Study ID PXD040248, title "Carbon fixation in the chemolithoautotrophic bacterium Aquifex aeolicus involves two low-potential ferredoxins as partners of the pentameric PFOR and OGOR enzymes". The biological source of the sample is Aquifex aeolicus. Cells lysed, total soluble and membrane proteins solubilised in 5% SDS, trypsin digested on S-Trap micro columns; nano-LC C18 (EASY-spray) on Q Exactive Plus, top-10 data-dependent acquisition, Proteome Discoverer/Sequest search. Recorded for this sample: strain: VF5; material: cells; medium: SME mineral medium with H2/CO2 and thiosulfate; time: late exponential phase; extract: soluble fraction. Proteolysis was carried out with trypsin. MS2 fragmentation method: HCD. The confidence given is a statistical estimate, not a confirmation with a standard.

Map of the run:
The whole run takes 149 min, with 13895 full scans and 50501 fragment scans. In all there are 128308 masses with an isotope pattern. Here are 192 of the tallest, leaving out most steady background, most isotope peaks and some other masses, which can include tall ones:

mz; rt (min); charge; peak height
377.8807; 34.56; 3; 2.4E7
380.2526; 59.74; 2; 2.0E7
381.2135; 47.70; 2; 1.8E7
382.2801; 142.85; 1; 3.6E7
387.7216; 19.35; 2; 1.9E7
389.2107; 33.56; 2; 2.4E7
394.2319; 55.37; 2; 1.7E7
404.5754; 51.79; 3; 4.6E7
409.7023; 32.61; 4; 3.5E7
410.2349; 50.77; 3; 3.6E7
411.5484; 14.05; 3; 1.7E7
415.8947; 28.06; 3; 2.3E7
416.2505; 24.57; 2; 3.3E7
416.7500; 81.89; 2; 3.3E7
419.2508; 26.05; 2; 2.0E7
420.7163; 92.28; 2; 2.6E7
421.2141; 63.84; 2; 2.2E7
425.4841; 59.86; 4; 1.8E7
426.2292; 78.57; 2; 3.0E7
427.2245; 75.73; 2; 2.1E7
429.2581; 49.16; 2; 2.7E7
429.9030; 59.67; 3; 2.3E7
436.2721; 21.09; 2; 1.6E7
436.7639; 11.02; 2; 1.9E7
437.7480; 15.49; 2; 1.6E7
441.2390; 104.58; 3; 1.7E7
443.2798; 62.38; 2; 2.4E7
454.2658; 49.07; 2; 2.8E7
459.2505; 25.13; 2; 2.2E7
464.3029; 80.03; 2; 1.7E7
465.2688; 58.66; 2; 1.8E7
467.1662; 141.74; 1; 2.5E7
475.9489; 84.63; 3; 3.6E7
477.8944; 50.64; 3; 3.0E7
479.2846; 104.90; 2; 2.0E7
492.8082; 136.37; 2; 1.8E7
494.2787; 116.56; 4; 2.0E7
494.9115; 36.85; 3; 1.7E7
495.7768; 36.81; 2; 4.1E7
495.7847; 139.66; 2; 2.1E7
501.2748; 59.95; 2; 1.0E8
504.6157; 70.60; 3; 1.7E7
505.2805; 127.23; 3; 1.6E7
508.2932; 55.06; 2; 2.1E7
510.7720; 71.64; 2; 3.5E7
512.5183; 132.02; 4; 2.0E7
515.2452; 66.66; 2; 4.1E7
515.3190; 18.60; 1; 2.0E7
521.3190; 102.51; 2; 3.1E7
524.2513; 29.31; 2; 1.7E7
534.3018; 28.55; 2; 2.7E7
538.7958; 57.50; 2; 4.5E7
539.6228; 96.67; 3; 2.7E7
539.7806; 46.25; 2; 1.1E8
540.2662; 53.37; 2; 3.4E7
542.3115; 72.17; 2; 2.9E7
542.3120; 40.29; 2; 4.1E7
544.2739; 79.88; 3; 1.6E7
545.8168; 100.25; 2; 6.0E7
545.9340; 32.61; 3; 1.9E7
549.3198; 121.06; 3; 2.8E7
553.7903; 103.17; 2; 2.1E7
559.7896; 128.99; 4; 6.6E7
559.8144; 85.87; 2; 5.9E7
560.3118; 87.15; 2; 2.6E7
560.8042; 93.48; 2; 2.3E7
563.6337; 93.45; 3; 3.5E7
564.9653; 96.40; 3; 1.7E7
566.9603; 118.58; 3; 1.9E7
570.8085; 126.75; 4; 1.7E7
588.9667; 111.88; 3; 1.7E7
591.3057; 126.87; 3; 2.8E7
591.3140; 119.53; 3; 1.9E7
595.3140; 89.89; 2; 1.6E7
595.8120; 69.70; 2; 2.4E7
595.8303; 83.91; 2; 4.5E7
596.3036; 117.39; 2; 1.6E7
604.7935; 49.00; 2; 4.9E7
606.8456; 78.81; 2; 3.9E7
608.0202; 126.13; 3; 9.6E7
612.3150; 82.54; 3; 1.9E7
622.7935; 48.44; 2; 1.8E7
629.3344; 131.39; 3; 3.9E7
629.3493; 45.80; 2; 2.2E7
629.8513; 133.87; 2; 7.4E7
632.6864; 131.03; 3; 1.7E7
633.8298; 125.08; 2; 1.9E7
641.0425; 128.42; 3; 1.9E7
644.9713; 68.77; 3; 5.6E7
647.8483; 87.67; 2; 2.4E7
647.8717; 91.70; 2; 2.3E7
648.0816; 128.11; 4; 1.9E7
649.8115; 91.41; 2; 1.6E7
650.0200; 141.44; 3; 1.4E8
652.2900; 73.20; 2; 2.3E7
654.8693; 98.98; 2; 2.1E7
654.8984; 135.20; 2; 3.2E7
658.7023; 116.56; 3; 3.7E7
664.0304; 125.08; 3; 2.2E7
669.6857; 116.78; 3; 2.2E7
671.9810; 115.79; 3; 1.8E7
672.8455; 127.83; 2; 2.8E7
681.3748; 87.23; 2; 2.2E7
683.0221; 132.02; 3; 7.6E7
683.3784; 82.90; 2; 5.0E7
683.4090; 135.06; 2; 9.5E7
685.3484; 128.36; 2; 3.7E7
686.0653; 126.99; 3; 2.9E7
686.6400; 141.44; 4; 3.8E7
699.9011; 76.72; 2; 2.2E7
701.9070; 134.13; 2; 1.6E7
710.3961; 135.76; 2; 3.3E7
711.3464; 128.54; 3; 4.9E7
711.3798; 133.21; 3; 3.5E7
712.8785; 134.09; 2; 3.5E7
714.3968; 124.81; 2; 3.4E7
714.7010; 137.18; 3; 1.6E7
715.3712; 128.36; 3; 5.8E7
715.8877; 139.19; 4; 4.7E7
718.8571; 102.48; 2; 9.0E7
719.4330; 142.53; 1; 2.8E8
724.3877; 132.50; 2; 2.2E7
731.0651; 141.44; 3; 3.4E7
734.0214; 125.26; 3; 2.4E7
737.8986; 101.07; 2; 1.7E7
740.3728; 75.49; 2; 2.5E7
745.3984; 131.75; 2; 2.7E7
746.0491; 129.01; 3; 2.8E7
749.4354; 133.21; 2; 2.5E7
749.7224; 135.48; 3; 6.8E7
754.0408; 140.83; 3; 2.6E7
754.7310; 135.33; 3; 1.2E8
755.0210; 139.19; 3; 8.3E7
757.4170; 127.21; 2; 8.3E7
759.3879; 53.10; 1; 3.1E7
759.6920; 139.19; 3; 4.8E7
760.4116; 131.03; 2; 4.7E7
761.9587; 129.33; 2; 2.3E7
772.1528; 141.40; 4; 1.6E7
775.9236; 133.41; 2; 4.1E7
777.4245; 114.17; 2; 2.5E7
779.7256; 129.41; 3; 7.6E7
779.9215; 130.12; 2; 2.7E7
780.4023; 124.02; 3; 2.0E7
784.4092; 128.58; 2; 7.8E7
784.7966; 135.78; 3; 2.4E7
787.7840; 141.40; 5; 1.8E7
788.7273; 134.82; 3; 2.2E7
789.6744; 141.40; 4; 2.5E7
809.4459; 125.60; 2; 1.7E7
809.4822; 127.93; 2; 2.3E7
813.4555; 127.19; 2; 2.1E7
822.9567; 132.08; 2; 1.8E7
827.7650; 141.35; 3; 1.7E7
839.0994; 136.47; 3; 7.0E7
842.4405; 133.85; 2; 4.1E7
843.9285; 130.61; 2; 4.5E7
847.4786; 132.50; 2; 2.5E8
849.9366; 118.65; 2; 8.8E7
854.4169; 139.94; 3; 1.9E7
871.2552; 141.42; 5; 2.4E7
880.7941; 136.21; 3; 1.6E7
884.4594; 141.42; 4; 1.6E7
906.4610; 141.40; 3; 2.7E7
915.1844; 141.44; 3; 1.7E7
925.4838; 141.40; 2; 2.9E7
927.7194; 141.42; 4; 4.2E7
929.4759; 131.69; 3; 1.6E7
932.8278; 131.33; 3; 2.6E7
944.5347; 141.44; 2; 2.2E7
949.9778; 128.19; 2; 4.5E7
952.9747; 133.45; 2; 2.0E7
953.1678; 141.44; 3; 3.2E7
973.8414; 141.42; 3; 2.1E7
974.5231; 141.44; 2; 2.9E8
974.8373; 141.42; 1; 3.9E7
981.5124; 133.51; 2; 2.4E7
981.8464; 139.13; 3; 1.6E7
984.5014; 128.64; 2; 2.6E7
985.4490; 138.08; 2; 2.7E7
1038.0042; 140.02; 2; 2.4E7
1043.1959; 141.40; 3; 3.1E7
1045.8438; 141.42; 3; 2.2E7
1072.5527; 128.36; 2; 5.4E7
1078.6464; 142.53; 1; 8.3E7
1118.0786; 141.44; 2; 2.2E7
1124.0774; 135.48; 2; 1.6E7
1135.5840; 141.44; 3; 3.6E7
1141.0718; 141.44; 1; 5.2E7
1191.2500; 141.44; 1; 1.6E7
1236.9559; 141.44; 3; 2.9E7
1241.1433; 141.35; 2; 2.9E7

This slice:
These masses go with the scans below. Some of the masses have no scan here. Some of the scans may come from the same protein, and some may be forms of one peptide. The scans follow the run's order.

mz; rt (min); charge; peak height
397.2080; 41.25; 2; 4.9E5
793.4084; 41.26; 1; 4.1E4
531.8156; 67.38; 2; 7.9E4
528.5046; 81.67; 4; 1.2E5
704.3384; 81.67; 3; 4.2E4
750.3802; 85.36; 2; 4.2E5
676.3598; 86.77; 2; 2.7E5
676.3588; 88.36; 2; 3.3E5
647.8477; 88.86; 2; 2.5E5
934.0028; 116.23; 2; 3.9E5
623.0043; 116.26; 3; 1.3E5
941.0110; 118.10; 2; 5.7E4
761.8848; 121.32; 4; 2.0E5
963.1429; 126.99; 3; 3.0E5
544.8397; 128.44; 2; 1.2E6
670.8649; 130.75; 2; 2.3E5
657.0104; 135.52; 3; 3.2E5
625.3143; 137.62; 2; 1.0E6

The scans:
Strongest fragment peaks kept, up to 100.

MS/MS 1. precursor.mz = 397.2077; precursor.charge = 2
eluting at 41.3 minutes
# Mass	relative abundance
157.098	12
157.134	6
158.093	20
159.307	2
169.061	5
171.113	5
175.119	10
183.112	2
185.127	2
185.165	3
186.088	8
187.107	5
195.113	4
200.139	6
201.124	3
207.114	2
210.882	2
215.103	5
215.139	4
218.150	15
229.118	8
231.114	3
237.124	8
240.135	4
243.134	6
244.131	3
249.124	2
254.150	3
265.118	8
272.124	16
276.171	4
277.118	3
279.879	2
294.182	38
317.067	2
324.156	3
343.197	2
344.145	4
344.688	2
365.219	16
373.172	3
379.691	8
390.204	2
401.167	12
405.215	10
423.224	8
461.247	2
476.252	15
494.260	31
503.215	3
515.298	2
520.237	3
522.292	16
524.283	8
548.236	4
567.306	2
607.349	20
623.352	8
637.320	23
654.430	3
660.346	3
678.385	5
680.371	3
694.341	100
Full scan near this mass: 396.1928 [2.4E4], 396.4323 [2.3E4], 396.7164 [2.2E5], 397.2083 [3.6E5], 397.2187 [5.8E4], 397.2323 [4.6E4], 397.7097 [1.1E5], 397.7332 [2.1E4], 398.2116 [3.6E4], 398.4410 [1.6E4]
Annotated peaks: 157.098 b2; 187.107 internal-DV-CO; 201.124 internal-VE-CO; 215.103 internal-DV; 229.118 internal-VE; 244.131 a3; 249.124 internal-EF-CO; 272.124 b3; 276.171 y2-H2O; 277.118 internal-EF; 294.182 y2; 344.145 internal-DVE; 401.167 internal-GDVE; 405.215 y3-H2O; 423.224 y3; 522.292 y4; 637.320 y5; 694.341 y6
Putative peptide: VGDVEFK
Posterior probability: 99%
Source protein: Uncharacterized protein aq_2135 (aq_2135, O67893)
Likely co-fragmented peptide: NAIEFAK [z=2] - 186.088 b2; 218.150 y2; 365.219 y3; 494.260 y4; 607.349 y5; 678.385 y6

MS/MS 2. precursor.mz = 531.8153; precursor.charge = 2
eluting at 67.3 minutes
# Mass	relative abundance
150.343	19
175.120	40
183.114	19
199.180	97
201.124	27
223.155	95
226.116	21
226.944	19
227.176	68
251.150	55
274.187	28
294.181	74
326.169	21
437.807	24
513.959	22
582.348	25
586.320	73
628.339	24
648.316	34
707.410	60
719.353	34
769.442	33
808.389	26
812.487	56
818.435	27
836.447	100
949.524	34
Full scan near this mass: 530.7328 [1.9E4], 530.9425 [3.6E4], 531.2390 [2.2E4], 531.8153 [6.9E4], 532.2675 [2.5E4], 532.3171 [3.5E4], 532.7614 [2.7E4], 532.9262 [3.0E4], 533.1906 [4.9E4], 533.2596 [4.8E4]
Annotated peaks: 199.180 a2; 227.176 b2; 294.181 y2; 707.410 y6; 769.442 b7; 818.435 y7-H2O; 836.447 y7; 949.524 y8
Putative peptide: ILEAVKDFK
Posterior probability: 65%
Other candidates: another sequence or form, probability 35%
Source protein: Uncharacterized protein aq_2135 (aq_2135, O67893), if the peptide is right

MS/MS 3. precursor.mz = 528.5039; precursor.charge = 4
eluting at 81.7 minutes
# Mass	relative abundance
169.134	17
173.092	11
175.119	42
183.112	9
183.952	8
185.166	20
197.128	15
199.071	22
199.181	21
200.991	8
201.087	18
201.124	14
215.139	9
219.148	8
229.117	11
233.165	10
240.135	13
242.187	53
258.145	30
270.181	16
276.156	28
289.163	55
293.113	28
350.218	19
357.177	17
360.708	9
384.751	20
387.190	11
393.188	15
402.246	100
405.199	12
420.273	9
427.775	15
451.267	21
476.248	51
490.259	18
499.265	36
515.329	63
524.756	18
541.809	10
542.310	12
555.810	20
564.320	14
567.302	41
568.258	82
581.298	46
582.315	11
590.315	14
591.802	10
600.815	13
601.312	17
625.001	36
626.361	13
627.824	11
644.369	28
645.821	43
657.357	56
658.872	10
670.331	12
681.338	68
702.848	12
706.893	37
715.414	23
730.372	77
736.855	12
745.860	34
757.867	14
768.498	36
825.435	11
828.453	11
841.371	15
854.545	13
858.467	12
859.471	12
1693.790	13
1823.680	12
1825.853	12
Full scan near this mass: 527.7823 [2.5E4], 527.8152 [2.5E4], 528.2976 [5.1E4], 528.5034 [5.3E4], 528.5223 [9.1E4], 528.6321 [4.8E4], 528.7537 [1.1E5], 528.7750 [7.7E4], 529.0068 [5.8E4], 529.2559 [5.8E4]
Annotated peaks: 185.166 a2; 258.145 y2-H2O; 276.156 y2; 350.218 b3; 387.190 y3-H2O; 393.188 internal-HTPG; 405.199 y3; 451.267 b4; 490.259 b10-H2O²⁺; 499.265 b10²⁺; 555.810 b11²⁺; 568.258 y4; 681.338 y5; 825.435 b8-H2O; 841.371 y6
Putative peptide: VLHTPGHTPGLC[+57.0215]C[+57.0215]LYEEK
Posterior probability: 90%
Source protein: Uncharacterized protein aq_2135 (aq_2135, O67893)

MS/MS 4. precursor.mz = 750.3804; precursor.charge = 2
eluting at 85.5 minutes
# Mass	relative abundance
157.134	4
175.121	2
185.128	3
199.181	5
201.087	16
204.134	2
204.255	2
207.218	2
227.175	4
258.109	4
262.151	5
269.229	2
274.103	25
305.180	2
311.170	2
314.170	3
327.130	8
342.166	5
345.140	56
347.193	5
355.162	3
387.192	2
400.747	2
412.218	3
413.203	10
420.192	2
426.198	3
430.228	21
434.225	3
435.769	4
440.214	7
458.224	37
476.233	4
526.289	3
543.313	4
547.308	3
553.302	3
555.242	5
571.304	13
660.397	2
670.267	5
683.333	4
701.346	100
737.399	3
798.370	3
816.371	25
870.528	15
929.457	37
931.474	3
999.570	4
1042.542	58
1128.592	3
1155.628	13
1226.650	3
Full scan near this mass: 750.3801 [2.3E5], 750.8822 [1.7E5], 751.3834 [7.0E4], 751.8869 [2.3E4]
Annotated peaks: 157.134 internal-AI-CO; 185.128 internal-AI; 199.181 internal-II-CO; 201.087 internal-EA; 227.175 internal-II; 258.109 internal-GEA; 274.103 b3; 314.170 internal-EAI; 327.130 b4-H2O; 345.140 b4; 347.193 y3; 355.162 internal-PGAE; 426.198 internal-PGAEA; 430.228 a5; 440.214 b5-H2O; 458.224 b5; 476.233 y4; 543.313 a6; 553.302 b6-H2O; 555.242 internal-PGAEAE; 571.304 b6; 683.333 y7-H2O; 701.346 y7; 798.370 y8-H2O; 816.371 y8; 929.457 y9; 1042.542 y10; 1155.628 y11; 1226.650 y12
Putative peptide: SGEAIIIDPGAEAEK
Posterior probability: 99%
Source protein: Uncharacterized protein aq_2135 (aq_2135, O67893)
Likely co-fragmented peptide: IGNSEEPIIIETGK [z=2] - 204.134 y2; 305.180 y3; 434.225 y4; 547.308 y5; 660.397 y6; 870.528 y8; 999.570 y9

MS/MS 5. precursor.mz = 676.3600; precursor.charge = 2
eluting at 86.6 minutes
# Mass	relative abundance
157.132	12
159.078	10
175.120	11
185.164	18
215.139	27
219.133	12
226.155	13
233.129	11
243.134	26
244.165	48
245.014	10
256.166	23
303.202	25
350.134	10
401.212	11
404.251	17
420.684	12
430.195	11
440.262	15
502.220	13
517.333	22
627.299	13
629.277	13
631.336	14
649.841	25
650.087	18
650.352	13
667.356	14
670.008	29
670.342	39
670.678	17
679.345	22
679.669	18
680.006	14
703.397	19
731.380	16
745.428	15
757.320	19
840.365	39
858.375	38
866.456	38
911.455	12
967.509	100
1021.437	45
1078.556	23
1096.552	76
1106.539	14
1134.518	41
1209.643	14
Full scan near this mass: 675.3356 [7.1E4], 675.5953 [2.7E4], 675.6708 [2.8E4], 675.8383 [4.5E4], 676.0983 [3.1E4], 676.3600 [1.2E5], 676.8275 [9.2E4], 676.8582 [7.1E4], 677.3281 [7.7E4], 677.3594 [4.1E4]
Annotated peaks: 256.166 b3; 303.202 y3; 404.251 y4; 517.333 y5; 667.356 p-H2O²⁺; 703.397 y6; 866.456 y7; 967.509 y8; 1078.556 y9-H2O; 1096.552 y9; 1106.539 b10; 1209.643 y10
Putative peptide: AALETYE[+57.0215]ITGVK
Posterior probability: 90%
Source protein: a variant or close relative of Pyruvate carboxylase n-terminal domain (pycB, O67483)

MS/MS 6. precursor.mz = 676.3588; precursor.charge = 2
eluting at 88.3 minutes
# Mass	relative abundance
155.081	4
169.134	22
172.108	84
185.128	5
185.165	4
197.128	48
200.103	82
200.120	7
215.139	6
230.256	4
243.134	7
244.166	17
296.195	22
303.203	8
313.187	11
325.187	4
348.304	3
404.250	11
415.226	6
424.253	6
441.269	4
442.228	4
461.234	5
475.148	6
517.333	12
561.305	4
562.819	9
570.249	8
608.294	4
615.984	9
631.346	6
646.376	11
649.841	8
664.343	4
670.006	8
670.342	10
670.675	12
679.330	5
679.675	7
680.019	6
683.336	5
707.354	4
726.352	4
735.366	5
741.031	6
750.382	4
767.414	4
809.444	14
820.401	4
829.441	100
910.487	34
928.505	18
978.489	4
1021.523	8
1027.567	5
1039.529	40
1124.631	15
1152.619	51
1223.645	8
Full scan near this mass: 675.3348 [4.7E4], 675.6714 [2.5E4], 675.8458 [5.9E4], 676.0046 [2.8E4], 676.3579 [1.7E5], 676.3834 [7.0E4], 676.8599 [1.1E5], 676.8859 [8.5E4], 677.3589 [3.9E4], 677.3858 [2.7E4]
Same precursor as scan 5, but 2 min later. A modification may sit on another residue here, which would move the fragments between the two sites. Recurring here: scan 5's y3, y4 and y5.
Annotated peaks: 172.108 a2; 185.128 internal-AL; 197.128 internal-IT-H2O; 200.103 b2; 215.139 internal-IT; 243.134 internal-LE; 303.203 y3; 313.187 b3; 404.250 y4; 442.228 b4; 517.333 y5; 646.376 y6; 809.444 y7; 910.487 y8; 1021.523 y9-H2O; 1039.529 y9; 1152.619 y10; 1223.645 y11
Putative peptide: [+57.0215]-AALETYEITGVK
Posterior probability: 80%
Other candidates: another sequence or form, probability 20%
Source protein: a variant or close relative of Pyruvate carboxylase n-terminal domain (pycB, O67483), if the peptide is right

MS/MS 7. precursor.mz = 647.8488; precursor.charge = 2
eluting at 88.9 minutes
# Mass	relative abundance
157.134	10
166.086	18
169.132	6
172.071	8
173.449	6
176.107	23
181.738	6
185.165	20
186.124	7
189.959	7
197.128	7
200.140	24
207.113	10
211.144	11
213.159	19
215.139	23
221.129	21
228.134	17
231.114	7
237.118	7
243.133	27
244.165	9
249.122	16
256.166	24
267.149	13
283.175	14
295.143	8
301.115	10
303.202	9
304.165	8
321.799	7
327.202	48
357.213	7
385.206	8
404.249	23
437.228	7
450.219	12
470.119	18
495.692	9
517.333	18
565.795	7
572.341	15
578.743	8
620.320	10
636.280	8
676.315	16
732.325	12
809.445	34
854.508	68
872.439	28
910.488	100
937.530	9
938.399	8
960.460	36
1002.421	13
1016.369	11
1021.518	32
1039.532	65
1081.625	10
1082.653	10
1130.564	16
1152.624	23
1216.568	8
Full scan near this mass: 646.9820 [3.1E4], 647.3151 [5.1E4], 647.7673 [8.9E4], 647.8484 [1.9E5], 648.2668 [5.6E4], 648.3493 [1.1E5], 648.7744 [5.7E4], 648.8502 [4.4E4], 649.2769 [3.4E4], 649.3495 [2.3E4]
Relative to scan 5, this peptide measures about 57.02 Da lighter. The peaks in common include that scan's b3, y3, y4 and y5. Moved by the same mass: that scan's y7 to 809.445, y8 to 910.488, y9 to 1039.532, y10 to 1152.624.
Annotated peaks: 256.166 b3; 303.202 y3; 357.213 a4; 385.206 b4; 404.249 y4; 517.333 y5; 809.445 y7; 910.488 y8; 1021.518 y9-H2O; 1039.532 y9; 1130.564 b11-H2O; 1152.624 y10
Putative peptide: AALETYEITGVK
Posterior probability: 99%
Source protein: a variant or close relative of Pyruvate carboxylase n-terminal domain (pycB, O67483)

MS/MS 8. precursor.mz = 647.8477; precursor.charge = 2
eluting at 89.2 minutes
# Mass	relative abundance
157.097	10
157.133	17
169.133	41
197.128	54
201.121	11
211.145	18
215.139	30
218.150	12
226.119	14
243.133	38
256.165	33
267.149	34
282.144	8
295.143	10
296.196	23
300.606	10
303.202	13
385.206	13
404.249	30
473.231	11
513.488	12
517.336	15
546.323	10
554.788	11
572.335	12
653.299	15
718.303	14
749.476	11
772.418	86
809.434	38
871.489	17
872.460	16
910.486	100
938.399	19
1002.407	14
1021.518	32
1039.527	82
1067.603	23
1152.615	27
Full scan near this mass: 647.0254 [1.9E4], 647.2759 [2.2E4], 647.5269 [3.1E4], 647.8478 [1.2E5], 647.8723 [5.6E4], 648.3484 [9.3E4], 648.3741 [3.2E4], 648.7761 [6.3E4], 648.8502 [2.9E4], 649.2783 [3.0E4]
The same precursor as scan 7 and at about the same time. The peaks in common include scan 7's b4, y3, y4, y5, y7, y8, y9 and y10.
Annotated peaks: 256.165 b3; 303.202 y3; 385.206 b4; 404.249 y4; 517.336 y5; 809.434 y7; 910.486 y8; 1021.518 y9-H2O; 1039.527 y9; 1152.615 y10
Putative peptide: AALETYEITGVK
Posterior probability: 99%
Source protein: a variant or close relative of Pyruvate carboxylase n-terminal domain (pycB, O67483)

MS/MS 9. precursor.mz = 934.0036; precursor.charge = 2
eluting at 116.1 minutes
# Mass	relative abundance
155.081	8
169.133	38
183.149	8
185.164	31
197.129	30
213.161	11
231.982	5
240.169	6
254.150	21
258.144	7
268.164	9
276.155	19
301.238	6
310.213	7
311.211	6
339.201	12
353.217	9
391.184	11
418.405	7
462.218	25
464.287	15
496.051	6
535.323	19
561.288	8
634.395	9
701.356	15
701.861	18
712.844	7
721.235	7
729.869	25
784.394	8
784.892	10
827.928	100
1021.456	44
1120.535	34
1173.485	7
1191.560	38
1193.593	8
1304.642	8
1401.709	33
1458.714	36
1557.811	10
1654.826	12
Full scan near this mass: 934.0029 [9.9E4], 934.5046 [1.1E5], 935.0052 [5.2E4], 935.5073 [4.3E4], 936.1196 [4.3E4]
Annotated peaks: 155.081 internal-GP; 169.133 internal-PV-CO; 185.164 a2; 197.129 internal-PV; 213.161 b2; 254.150 internal-PVG; 258.144 y2-H2O; 268.164 internal-GPI; 276.155 y2; 310.213 b3; 339.201 internal-GPIA; 391.184 y3; 462.218 y4; 464.287 internal-PVGPI; 535.323 internal-PVGPIA; 561.288 y5; 701.356 y13²⁺; 701.861 y13²⁺ iso1; 729.869 y14²⁺; 827.928 y16²⁺; 1021.456 y9; 1120.535 y10; 1191.560 y11; 1304.642 y12; 1401.709 y13; 1458.714 y14; 1557.811 y15; 1654.826 y16
Putative peptide: VIPVGPIAVNC[+57.0215]SVVADEK
Posterior probability: 99%
Source protein: Uncharacterized protein aq_2135 (aq_2135, O67893)

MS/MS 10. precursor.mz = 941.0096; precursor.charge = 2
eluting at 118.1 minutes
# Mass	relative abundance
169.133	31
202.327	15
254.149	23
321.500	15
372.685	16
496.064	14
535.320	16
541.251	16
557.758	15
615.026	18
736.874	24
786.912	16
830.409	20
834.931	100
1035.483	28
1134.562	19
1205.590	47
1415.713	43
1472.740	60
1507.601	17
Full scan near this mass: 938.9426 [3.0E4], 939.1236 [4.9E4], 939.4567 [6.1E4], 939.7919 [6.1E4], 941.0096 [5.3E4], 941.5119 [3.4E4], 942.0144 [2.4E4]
Annotated peaks: none
Putative peptide: unknown

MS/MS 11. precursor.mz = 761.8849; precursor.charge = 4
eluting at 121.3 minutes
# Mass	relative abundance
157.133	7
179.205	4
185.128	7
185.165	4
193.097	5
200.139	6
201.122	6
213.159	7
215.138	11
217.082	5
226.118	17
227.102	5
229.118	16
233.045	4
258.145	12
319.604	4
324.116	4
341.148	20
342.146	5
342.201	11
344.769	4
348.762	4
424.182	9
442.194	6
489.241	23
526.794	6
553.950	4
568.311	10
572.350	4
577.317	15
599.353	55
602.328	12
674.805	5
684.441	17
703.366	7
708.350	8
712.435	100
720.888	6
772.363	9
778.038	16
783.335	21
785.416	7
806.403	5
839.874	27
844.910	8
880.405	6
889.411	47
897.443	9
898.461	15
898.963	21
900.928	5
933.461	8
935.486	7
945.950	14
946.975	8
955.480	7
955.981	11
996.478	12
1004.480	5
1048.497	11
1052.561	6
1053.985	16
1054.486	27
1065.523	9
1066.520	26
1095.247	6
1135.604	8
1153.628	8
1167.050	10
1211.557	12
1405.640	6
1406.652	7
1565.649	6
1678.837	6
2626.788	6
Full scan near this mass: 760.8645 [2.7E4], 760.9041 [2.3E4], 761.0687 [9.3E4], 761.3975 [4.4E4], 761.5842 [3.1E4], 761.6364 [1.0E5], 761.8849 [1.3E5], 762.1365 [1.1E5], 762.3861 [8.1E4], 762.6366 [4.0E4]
Annotated peaks: 185.165 internal-VL-CO; 213.159 internal-VL; 215.138 internal-LT; 217.082 internal-DT; 226.118 internal-PQ; 341.148 internal-PQD; 442.194 internal-PQDT; 489.241 y4; 526.794 b9²⁺; 568.311 b10-H2O²⁺; 577.317 b10²⁺; 599.353 b5; 602.328 y5; 674.805 y11²⁺; 684.441 a6; 703.366 y6; 712.435 b6; 778.038 y20³⁺; 783.335 y13²⁺; 839.874 y14²⁺; 880.405 y15-H2O²⁺; 889.411 y15²⁺; 933.461 y8; 945.950 y16²⁺; 996.478 y17²⁺; 1048.497 y9; 1052.561 b9; 1053.985 y18²⁺; 1054.486 y18²⁺ iso1; 1135.604 b10-H2O; 1153.628 b10; 1211.557 y10; 1405.640 y12; 1406.652 y12 iso1; 1565.649 y13
Putative peptide: RVLTELPQDTLVIC[+57.0215]GHYDETTIGQER as its M+1 isotope
Posterior probability: 99%
Source protein: Uncharacterized protein aq_2135 (aq_2135, O67893)

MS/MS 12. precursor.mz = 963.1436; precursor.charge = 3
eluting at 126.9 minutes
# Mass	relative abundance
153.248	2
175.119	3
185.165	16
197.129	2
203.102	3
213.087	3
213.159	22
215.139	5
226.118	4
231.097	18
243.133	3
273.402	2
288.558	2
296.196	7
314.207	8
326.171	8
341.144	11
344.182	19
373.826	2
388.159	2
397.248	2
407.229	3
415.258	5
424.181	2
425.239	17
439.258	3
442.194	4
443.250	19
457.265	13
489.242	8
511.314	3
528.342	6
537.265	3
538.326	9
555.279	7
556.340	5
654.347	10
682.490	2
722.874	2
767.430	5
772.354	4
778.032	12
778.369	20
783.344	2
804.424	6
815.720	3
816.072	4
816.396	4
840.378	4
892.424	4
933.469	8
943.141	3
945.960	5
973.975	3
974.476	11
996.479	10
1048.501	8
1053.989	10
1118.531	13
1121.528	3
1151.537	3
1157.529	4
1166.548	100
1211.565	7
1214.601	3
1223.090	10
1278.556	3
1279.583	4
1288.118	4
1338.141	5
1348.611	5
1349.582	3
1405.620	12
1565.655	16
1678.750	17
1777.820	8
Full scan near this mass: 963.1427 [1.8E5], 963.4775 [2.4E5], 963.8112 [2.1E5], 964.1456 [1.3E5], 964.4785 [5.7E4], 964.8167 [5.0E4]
Annotated peaks: 175.119 y1; 185.165 a2; 197.129 internal-LT-H2O; 203.102 internal-TT; 213.087 internal-TE-H2O; 213.159 b2; 215.139 internal-LT; 226.118 internal-PQ; 231.097 internal-TE; 243.133 internal-EL; 296.196 b3-H2O; 314.207 b3; 326.171 internal-LTE-H2O; 341.144 internal-PQD; 344.182 internal-LTE; 415.258 a4; 425.239 b4-H2O; 442.194 internal-PQDT; 443.250 b4; 457.265 internal-LTEL; 489.242 y4; 528.342 a5; 538.326 b5-H2O; 555.279 internal-PQDTL; 556.340 b5; 654.347 internal-PQDTLV; 783.344 y13²⁺; 804.424 y7; 892.424 y23³⁺; 933.469 y8; 945.960 y16²⁺; 996.479 y17²⁺; 1048.501 y9; 1053.989 y18²⁺; 1157.529 y20-H2O²⁺; 1166.548 y20²⁺; 1211.565 y10; 1223.090 y21²⁺; 1338.141 y23²⁺; 1348.611 y11; 1405.620 y12; 1565.655 y13; 1678.750 y14; 1777.820 y15
Putative peptide: VLTELPQDTLVIC[+57.0215]GHYDETTIGQER
Posterior probability: 99%
Source protein: Uncharacterized protein aq_2135 (aq_2135, O67893)

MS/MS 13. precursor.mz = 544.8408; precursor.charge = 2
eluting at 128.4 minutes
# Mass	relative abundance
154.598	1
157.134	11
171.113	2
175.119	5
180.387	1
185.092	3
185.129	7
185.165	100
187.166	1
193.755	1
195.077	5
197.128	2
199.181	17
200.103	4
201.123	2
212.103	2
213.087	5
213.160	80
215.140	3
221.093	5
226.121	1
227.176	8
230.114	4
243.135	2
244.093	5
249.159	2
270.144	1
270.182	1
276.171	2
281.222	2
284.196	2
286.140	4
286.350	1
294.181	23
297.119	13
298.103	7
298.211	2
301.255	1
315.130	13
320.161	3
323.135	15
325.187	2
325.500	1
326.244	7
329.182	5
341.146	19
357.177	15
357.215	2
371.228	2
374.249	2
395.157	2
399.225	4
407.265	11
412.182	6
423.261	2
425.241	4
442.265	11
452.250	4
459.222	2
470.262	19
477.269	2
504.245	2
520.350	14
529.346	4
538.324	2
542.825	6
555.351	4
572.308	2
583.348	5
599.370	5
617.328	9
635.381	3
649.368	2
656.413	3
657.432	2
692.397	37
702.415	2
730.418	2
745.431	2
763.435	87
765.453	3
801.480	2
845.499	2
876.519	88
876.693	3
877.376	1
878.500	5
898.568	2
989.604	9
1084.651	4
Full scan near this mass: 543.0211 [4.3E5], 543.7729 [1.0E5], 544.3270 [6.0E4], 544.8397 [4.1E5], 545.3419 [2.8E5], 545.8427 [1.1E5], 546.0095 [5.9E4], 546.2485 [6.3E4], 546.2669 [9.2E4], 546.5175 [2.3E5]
Annotated peaks: 157.134 internal-IA-CO; 185.129 internal-IA; 185.165 a2; 199.181 internal-LI-CO; 213.160 b2; 227.176 internal-LI; 244.093 internal-AGD; 276.171 y2-H2O; 286.140 internal-GDL; 294.181 y2; 298.211 internal-LIA; 326.244 b3; 357.177 internal-IAGD; 399.225 internal-GDLL; 407.265 y3; 520.350 y4; 635.381 y5; 692.397 y6; 745.431 y7-H2O; 763.435 y7; 876.519 y8; 989.604 y9
Putative peptide: VLIAGDLLFK
Posterior probability: 99%
Source protein: Uncharacterized protein aq_2135 (aq_2135, O67893)

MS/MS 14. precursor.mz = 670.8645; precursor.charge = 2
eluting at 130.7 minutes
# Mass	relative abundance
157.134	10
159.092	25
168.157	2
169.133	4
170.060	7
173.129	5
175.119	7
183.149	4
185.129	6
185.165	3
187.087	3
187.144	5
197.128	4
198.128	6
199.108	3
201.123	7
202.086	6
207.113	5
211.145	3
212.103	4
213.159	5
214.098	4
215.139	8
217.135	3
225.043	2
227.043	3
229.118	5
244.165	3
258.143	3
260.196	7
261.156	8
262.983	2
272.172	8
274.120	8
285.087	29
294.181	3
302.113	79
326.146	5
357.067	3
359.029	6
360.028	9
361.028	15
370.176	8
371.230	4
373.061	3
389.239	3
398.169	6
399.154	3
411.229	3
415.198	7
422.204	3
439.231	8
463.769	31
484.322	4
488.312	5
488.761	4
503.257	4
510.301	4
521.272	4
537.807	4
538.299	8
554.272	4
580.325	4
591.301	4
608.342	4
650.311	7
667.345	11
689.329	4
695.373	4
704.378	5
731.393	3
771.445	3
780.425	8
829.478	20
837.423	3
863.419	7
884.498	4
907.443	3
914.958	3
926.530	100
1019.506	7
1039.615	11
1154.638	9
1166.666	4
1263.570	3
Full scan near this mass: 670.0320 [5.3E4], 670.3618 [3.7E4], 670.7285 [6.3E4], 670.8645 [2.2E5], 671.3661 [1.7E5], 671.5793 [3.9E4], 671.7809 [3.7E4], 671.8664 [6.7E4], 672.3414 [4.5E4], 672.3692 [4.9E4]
Annotated peaks: 159.092 imm(W); 183.149 internal-LP-CO; 185.165 internal-LV-CO; 201.123 internal-DL-CO; 211.145 internal-LP; 212.103 internal-PGG; 213.159 internal-LV; 229.118 internal-DL; 260.196 y2; 274.120 a2; 302.113 b2; 326.146 internal-PGGN; 371.230 y3-H2O; 389.239 y3; 415.198 b3; 439.231 internal-PGGNL; 463.769 y9²⁺; 488.312 y4; 538.299 internal-PGGNLV; 829.478 y8; 926.530 y9; 1039.615 y10; 1154.638 y11
Putative peptide: WDLPGGNLVELK
Posterior probability: 99%
Source protein: Uncharacterized protein aq_2135 (aq_2135, O67893)

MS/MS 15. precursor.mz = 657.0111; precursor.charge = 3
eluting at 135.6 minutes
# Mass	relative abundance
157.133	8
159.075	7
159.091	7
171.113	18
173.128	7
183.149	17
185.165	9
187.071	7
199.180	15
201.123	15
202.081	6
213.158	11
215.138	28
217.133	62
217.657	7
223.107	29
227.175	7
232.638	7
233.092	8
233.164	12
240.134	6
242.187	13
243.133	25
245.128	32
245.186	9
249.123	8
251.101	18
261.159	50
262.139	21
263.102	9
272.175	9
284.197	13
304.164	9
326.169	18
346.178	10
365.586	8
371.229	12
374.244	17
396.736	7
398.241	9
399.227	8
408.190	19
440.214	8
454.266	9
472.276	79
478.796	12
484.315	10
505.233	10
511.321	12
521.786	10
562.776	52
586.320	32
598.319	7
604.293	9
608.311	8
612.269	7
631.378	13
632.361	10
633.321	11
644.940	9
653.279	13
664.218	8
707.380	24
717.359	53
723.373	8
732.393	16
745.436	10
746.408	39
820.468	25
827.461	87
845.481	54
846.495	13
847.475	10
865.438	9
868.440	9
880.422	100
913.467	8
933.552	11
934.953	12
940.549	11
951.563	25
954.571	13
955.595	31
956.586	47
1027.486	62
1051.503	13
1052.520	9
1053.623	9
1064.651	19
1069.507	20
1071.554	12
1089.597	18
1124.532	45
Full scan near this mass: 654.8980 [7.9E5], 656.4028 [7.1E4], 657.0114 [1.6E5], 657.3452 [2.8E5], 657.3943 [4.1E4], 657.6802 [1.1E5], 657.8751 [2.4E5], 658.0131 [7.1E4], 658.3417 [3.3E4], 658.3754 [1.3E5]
Annotated peaks: 242.187 b2; 262.139 y2; 326.169 internal-PLD; 371.229 b3; 408.190 internal-PFY; 440.214 internal-NPLD; 454.266 y4-H2O; 472.276 y4; 484.315 b4; 562.776 y9²⁺; 586.320 y5; 631.378 b5; 653.279 internal-PFYMN; 717.359 y6; 746.408 b6; 827.461 b7-H2O; 845.481 b7; 880.422 y7; 1027.486 y8; 1089.597 b9; 1124.532 y9
Putative peptide: LKELFDVPFYMNPLDK
Posterior probability: 99%
Source protein: Uncharacterized protein aq_2135 (aq_2135, O67893)

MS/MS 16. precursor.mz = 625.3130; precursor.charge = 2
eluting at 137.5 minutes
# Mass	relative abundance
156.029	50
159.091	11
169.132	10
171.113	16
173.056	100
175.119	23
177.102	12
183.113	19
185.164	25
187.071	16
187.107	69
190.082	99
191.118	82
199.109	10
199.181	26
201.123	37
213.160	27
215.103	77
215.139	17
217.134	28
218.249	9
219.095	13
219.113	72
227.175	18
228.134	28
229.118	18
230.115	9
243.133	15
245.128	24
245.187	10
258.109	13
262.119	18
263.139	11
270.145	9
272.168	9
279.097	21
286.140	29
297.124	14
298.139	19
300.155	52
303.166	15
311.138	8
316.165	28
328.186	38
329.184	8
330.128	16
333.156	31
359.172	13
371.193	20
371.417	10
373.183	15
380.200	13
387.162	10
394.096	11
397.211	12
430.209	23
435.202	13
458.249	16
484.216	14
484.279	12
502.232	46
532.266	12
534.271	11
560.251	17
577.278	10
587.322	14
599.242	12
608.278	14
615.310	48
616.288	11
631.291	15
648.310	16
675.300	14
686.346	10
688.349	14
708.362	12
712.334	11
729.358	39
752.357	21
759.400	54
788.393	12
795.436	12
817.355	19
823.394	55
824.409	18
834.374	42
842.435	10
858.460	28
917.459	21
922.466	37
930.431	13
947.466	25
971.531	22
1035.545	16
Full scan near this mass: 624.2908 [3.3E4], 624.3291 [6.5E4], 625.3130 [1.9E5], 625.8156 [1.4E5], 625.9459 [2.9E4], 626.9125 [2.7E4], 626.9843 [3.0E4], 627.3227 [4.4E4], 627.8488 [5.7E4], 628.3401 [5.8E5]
Annotated peaks: 173.056 y2-NH3; 190.082 y2; 191.118 a2; 219.113 b2; 258.109 internal-AGE; 286.140 y3-NH3; 300.155 internal-GEL; 303.166 y3; 316.165 internal-PFA; 333.156 b3; 359.172 internal-FNP; 371.193 internal-AGEL; 430.209 b4; 502.232 internal-PFAGE; 560.251 b5-NH3; 577.278 b5; 615.310 internal-PFAGEL; 631.291 b6-NH3; 648.310 b6; 817.355 b8-NH3; 834.374 b8; 917.459 y9; 930.431 b9-NH3; 947.466 b9
Putative peptide: AFNPFAGELLNG
Posterior probability: 99%
Source protein: Uncharacterized protein aq_2135 (aq_2135, O67893)

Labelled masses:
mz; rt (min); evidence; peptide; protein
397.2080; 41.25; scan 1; VGDVEFK; aq_2135
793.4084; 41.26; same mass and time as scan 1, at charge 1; VGDVEFK; aq_2135
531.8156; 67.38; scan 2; ILEAVKDFK (uncertain); aq_2135, if the peptide is right
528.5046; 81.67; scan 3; VLHTPGHTPGLC[+57.0215]C[+57.0215]LYEEK; aq_2135
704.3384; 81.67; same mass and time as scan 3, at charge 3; VLHTPGHTPGLC[+57.0215]C[+57.0215]LYEEK; aq_2135
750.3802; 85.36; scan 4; SGEAIIIDPGAEAEK; aq_2135
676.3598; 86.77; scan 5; AALETYE[+57.0215]ITGVK; a variant or close relative of pycB
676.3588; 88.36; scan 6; [+57.0215]-AALETYEITGVK (uncertain); a variant or close relative of pycB, if the peptide is right
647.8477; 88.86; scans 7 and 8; AALETYEITGVK; a variant or close relative of pycB
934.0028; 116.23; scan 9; VIPVGPIAVNC[+57.0215]SVVADEK; aq_2135
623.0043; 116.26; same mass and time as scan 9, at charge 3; VIPVGPIAVNC[+57.0215]SVVADEK; aq_2135
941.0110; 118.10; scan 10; unknown; -
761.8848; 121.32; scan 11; RVLTELPQDTLVIC[+57.0215]GHYDETTIGQER as its M+1 isotope; aq_2135
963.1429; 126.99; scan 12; VLTELPQDTLVIC[+57.0215]GHYDETTIGQER; aq_2135
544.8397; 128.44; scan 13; VLIAGDLLFK; aq_2135
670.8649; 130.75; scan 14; WDLPGGNLVELK; aq_2135
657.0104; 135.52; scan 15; LKELFDVPFYMNPLDK; aq_2135
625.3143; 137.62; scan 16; AFNPFAGELLNG; aq_2135

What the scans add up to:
- Scans 1, 3, 4, 9, 11, 12, 13, 14, 15 and 16: 10 peptides of Uncharacterized protein aq_2135 (aq_2135, O67893). These scans cover residues 5-37, 66-81, 116-140, 143-152, 158-169 and 174-211 of its 211 residues. Scan 2 may belong here too.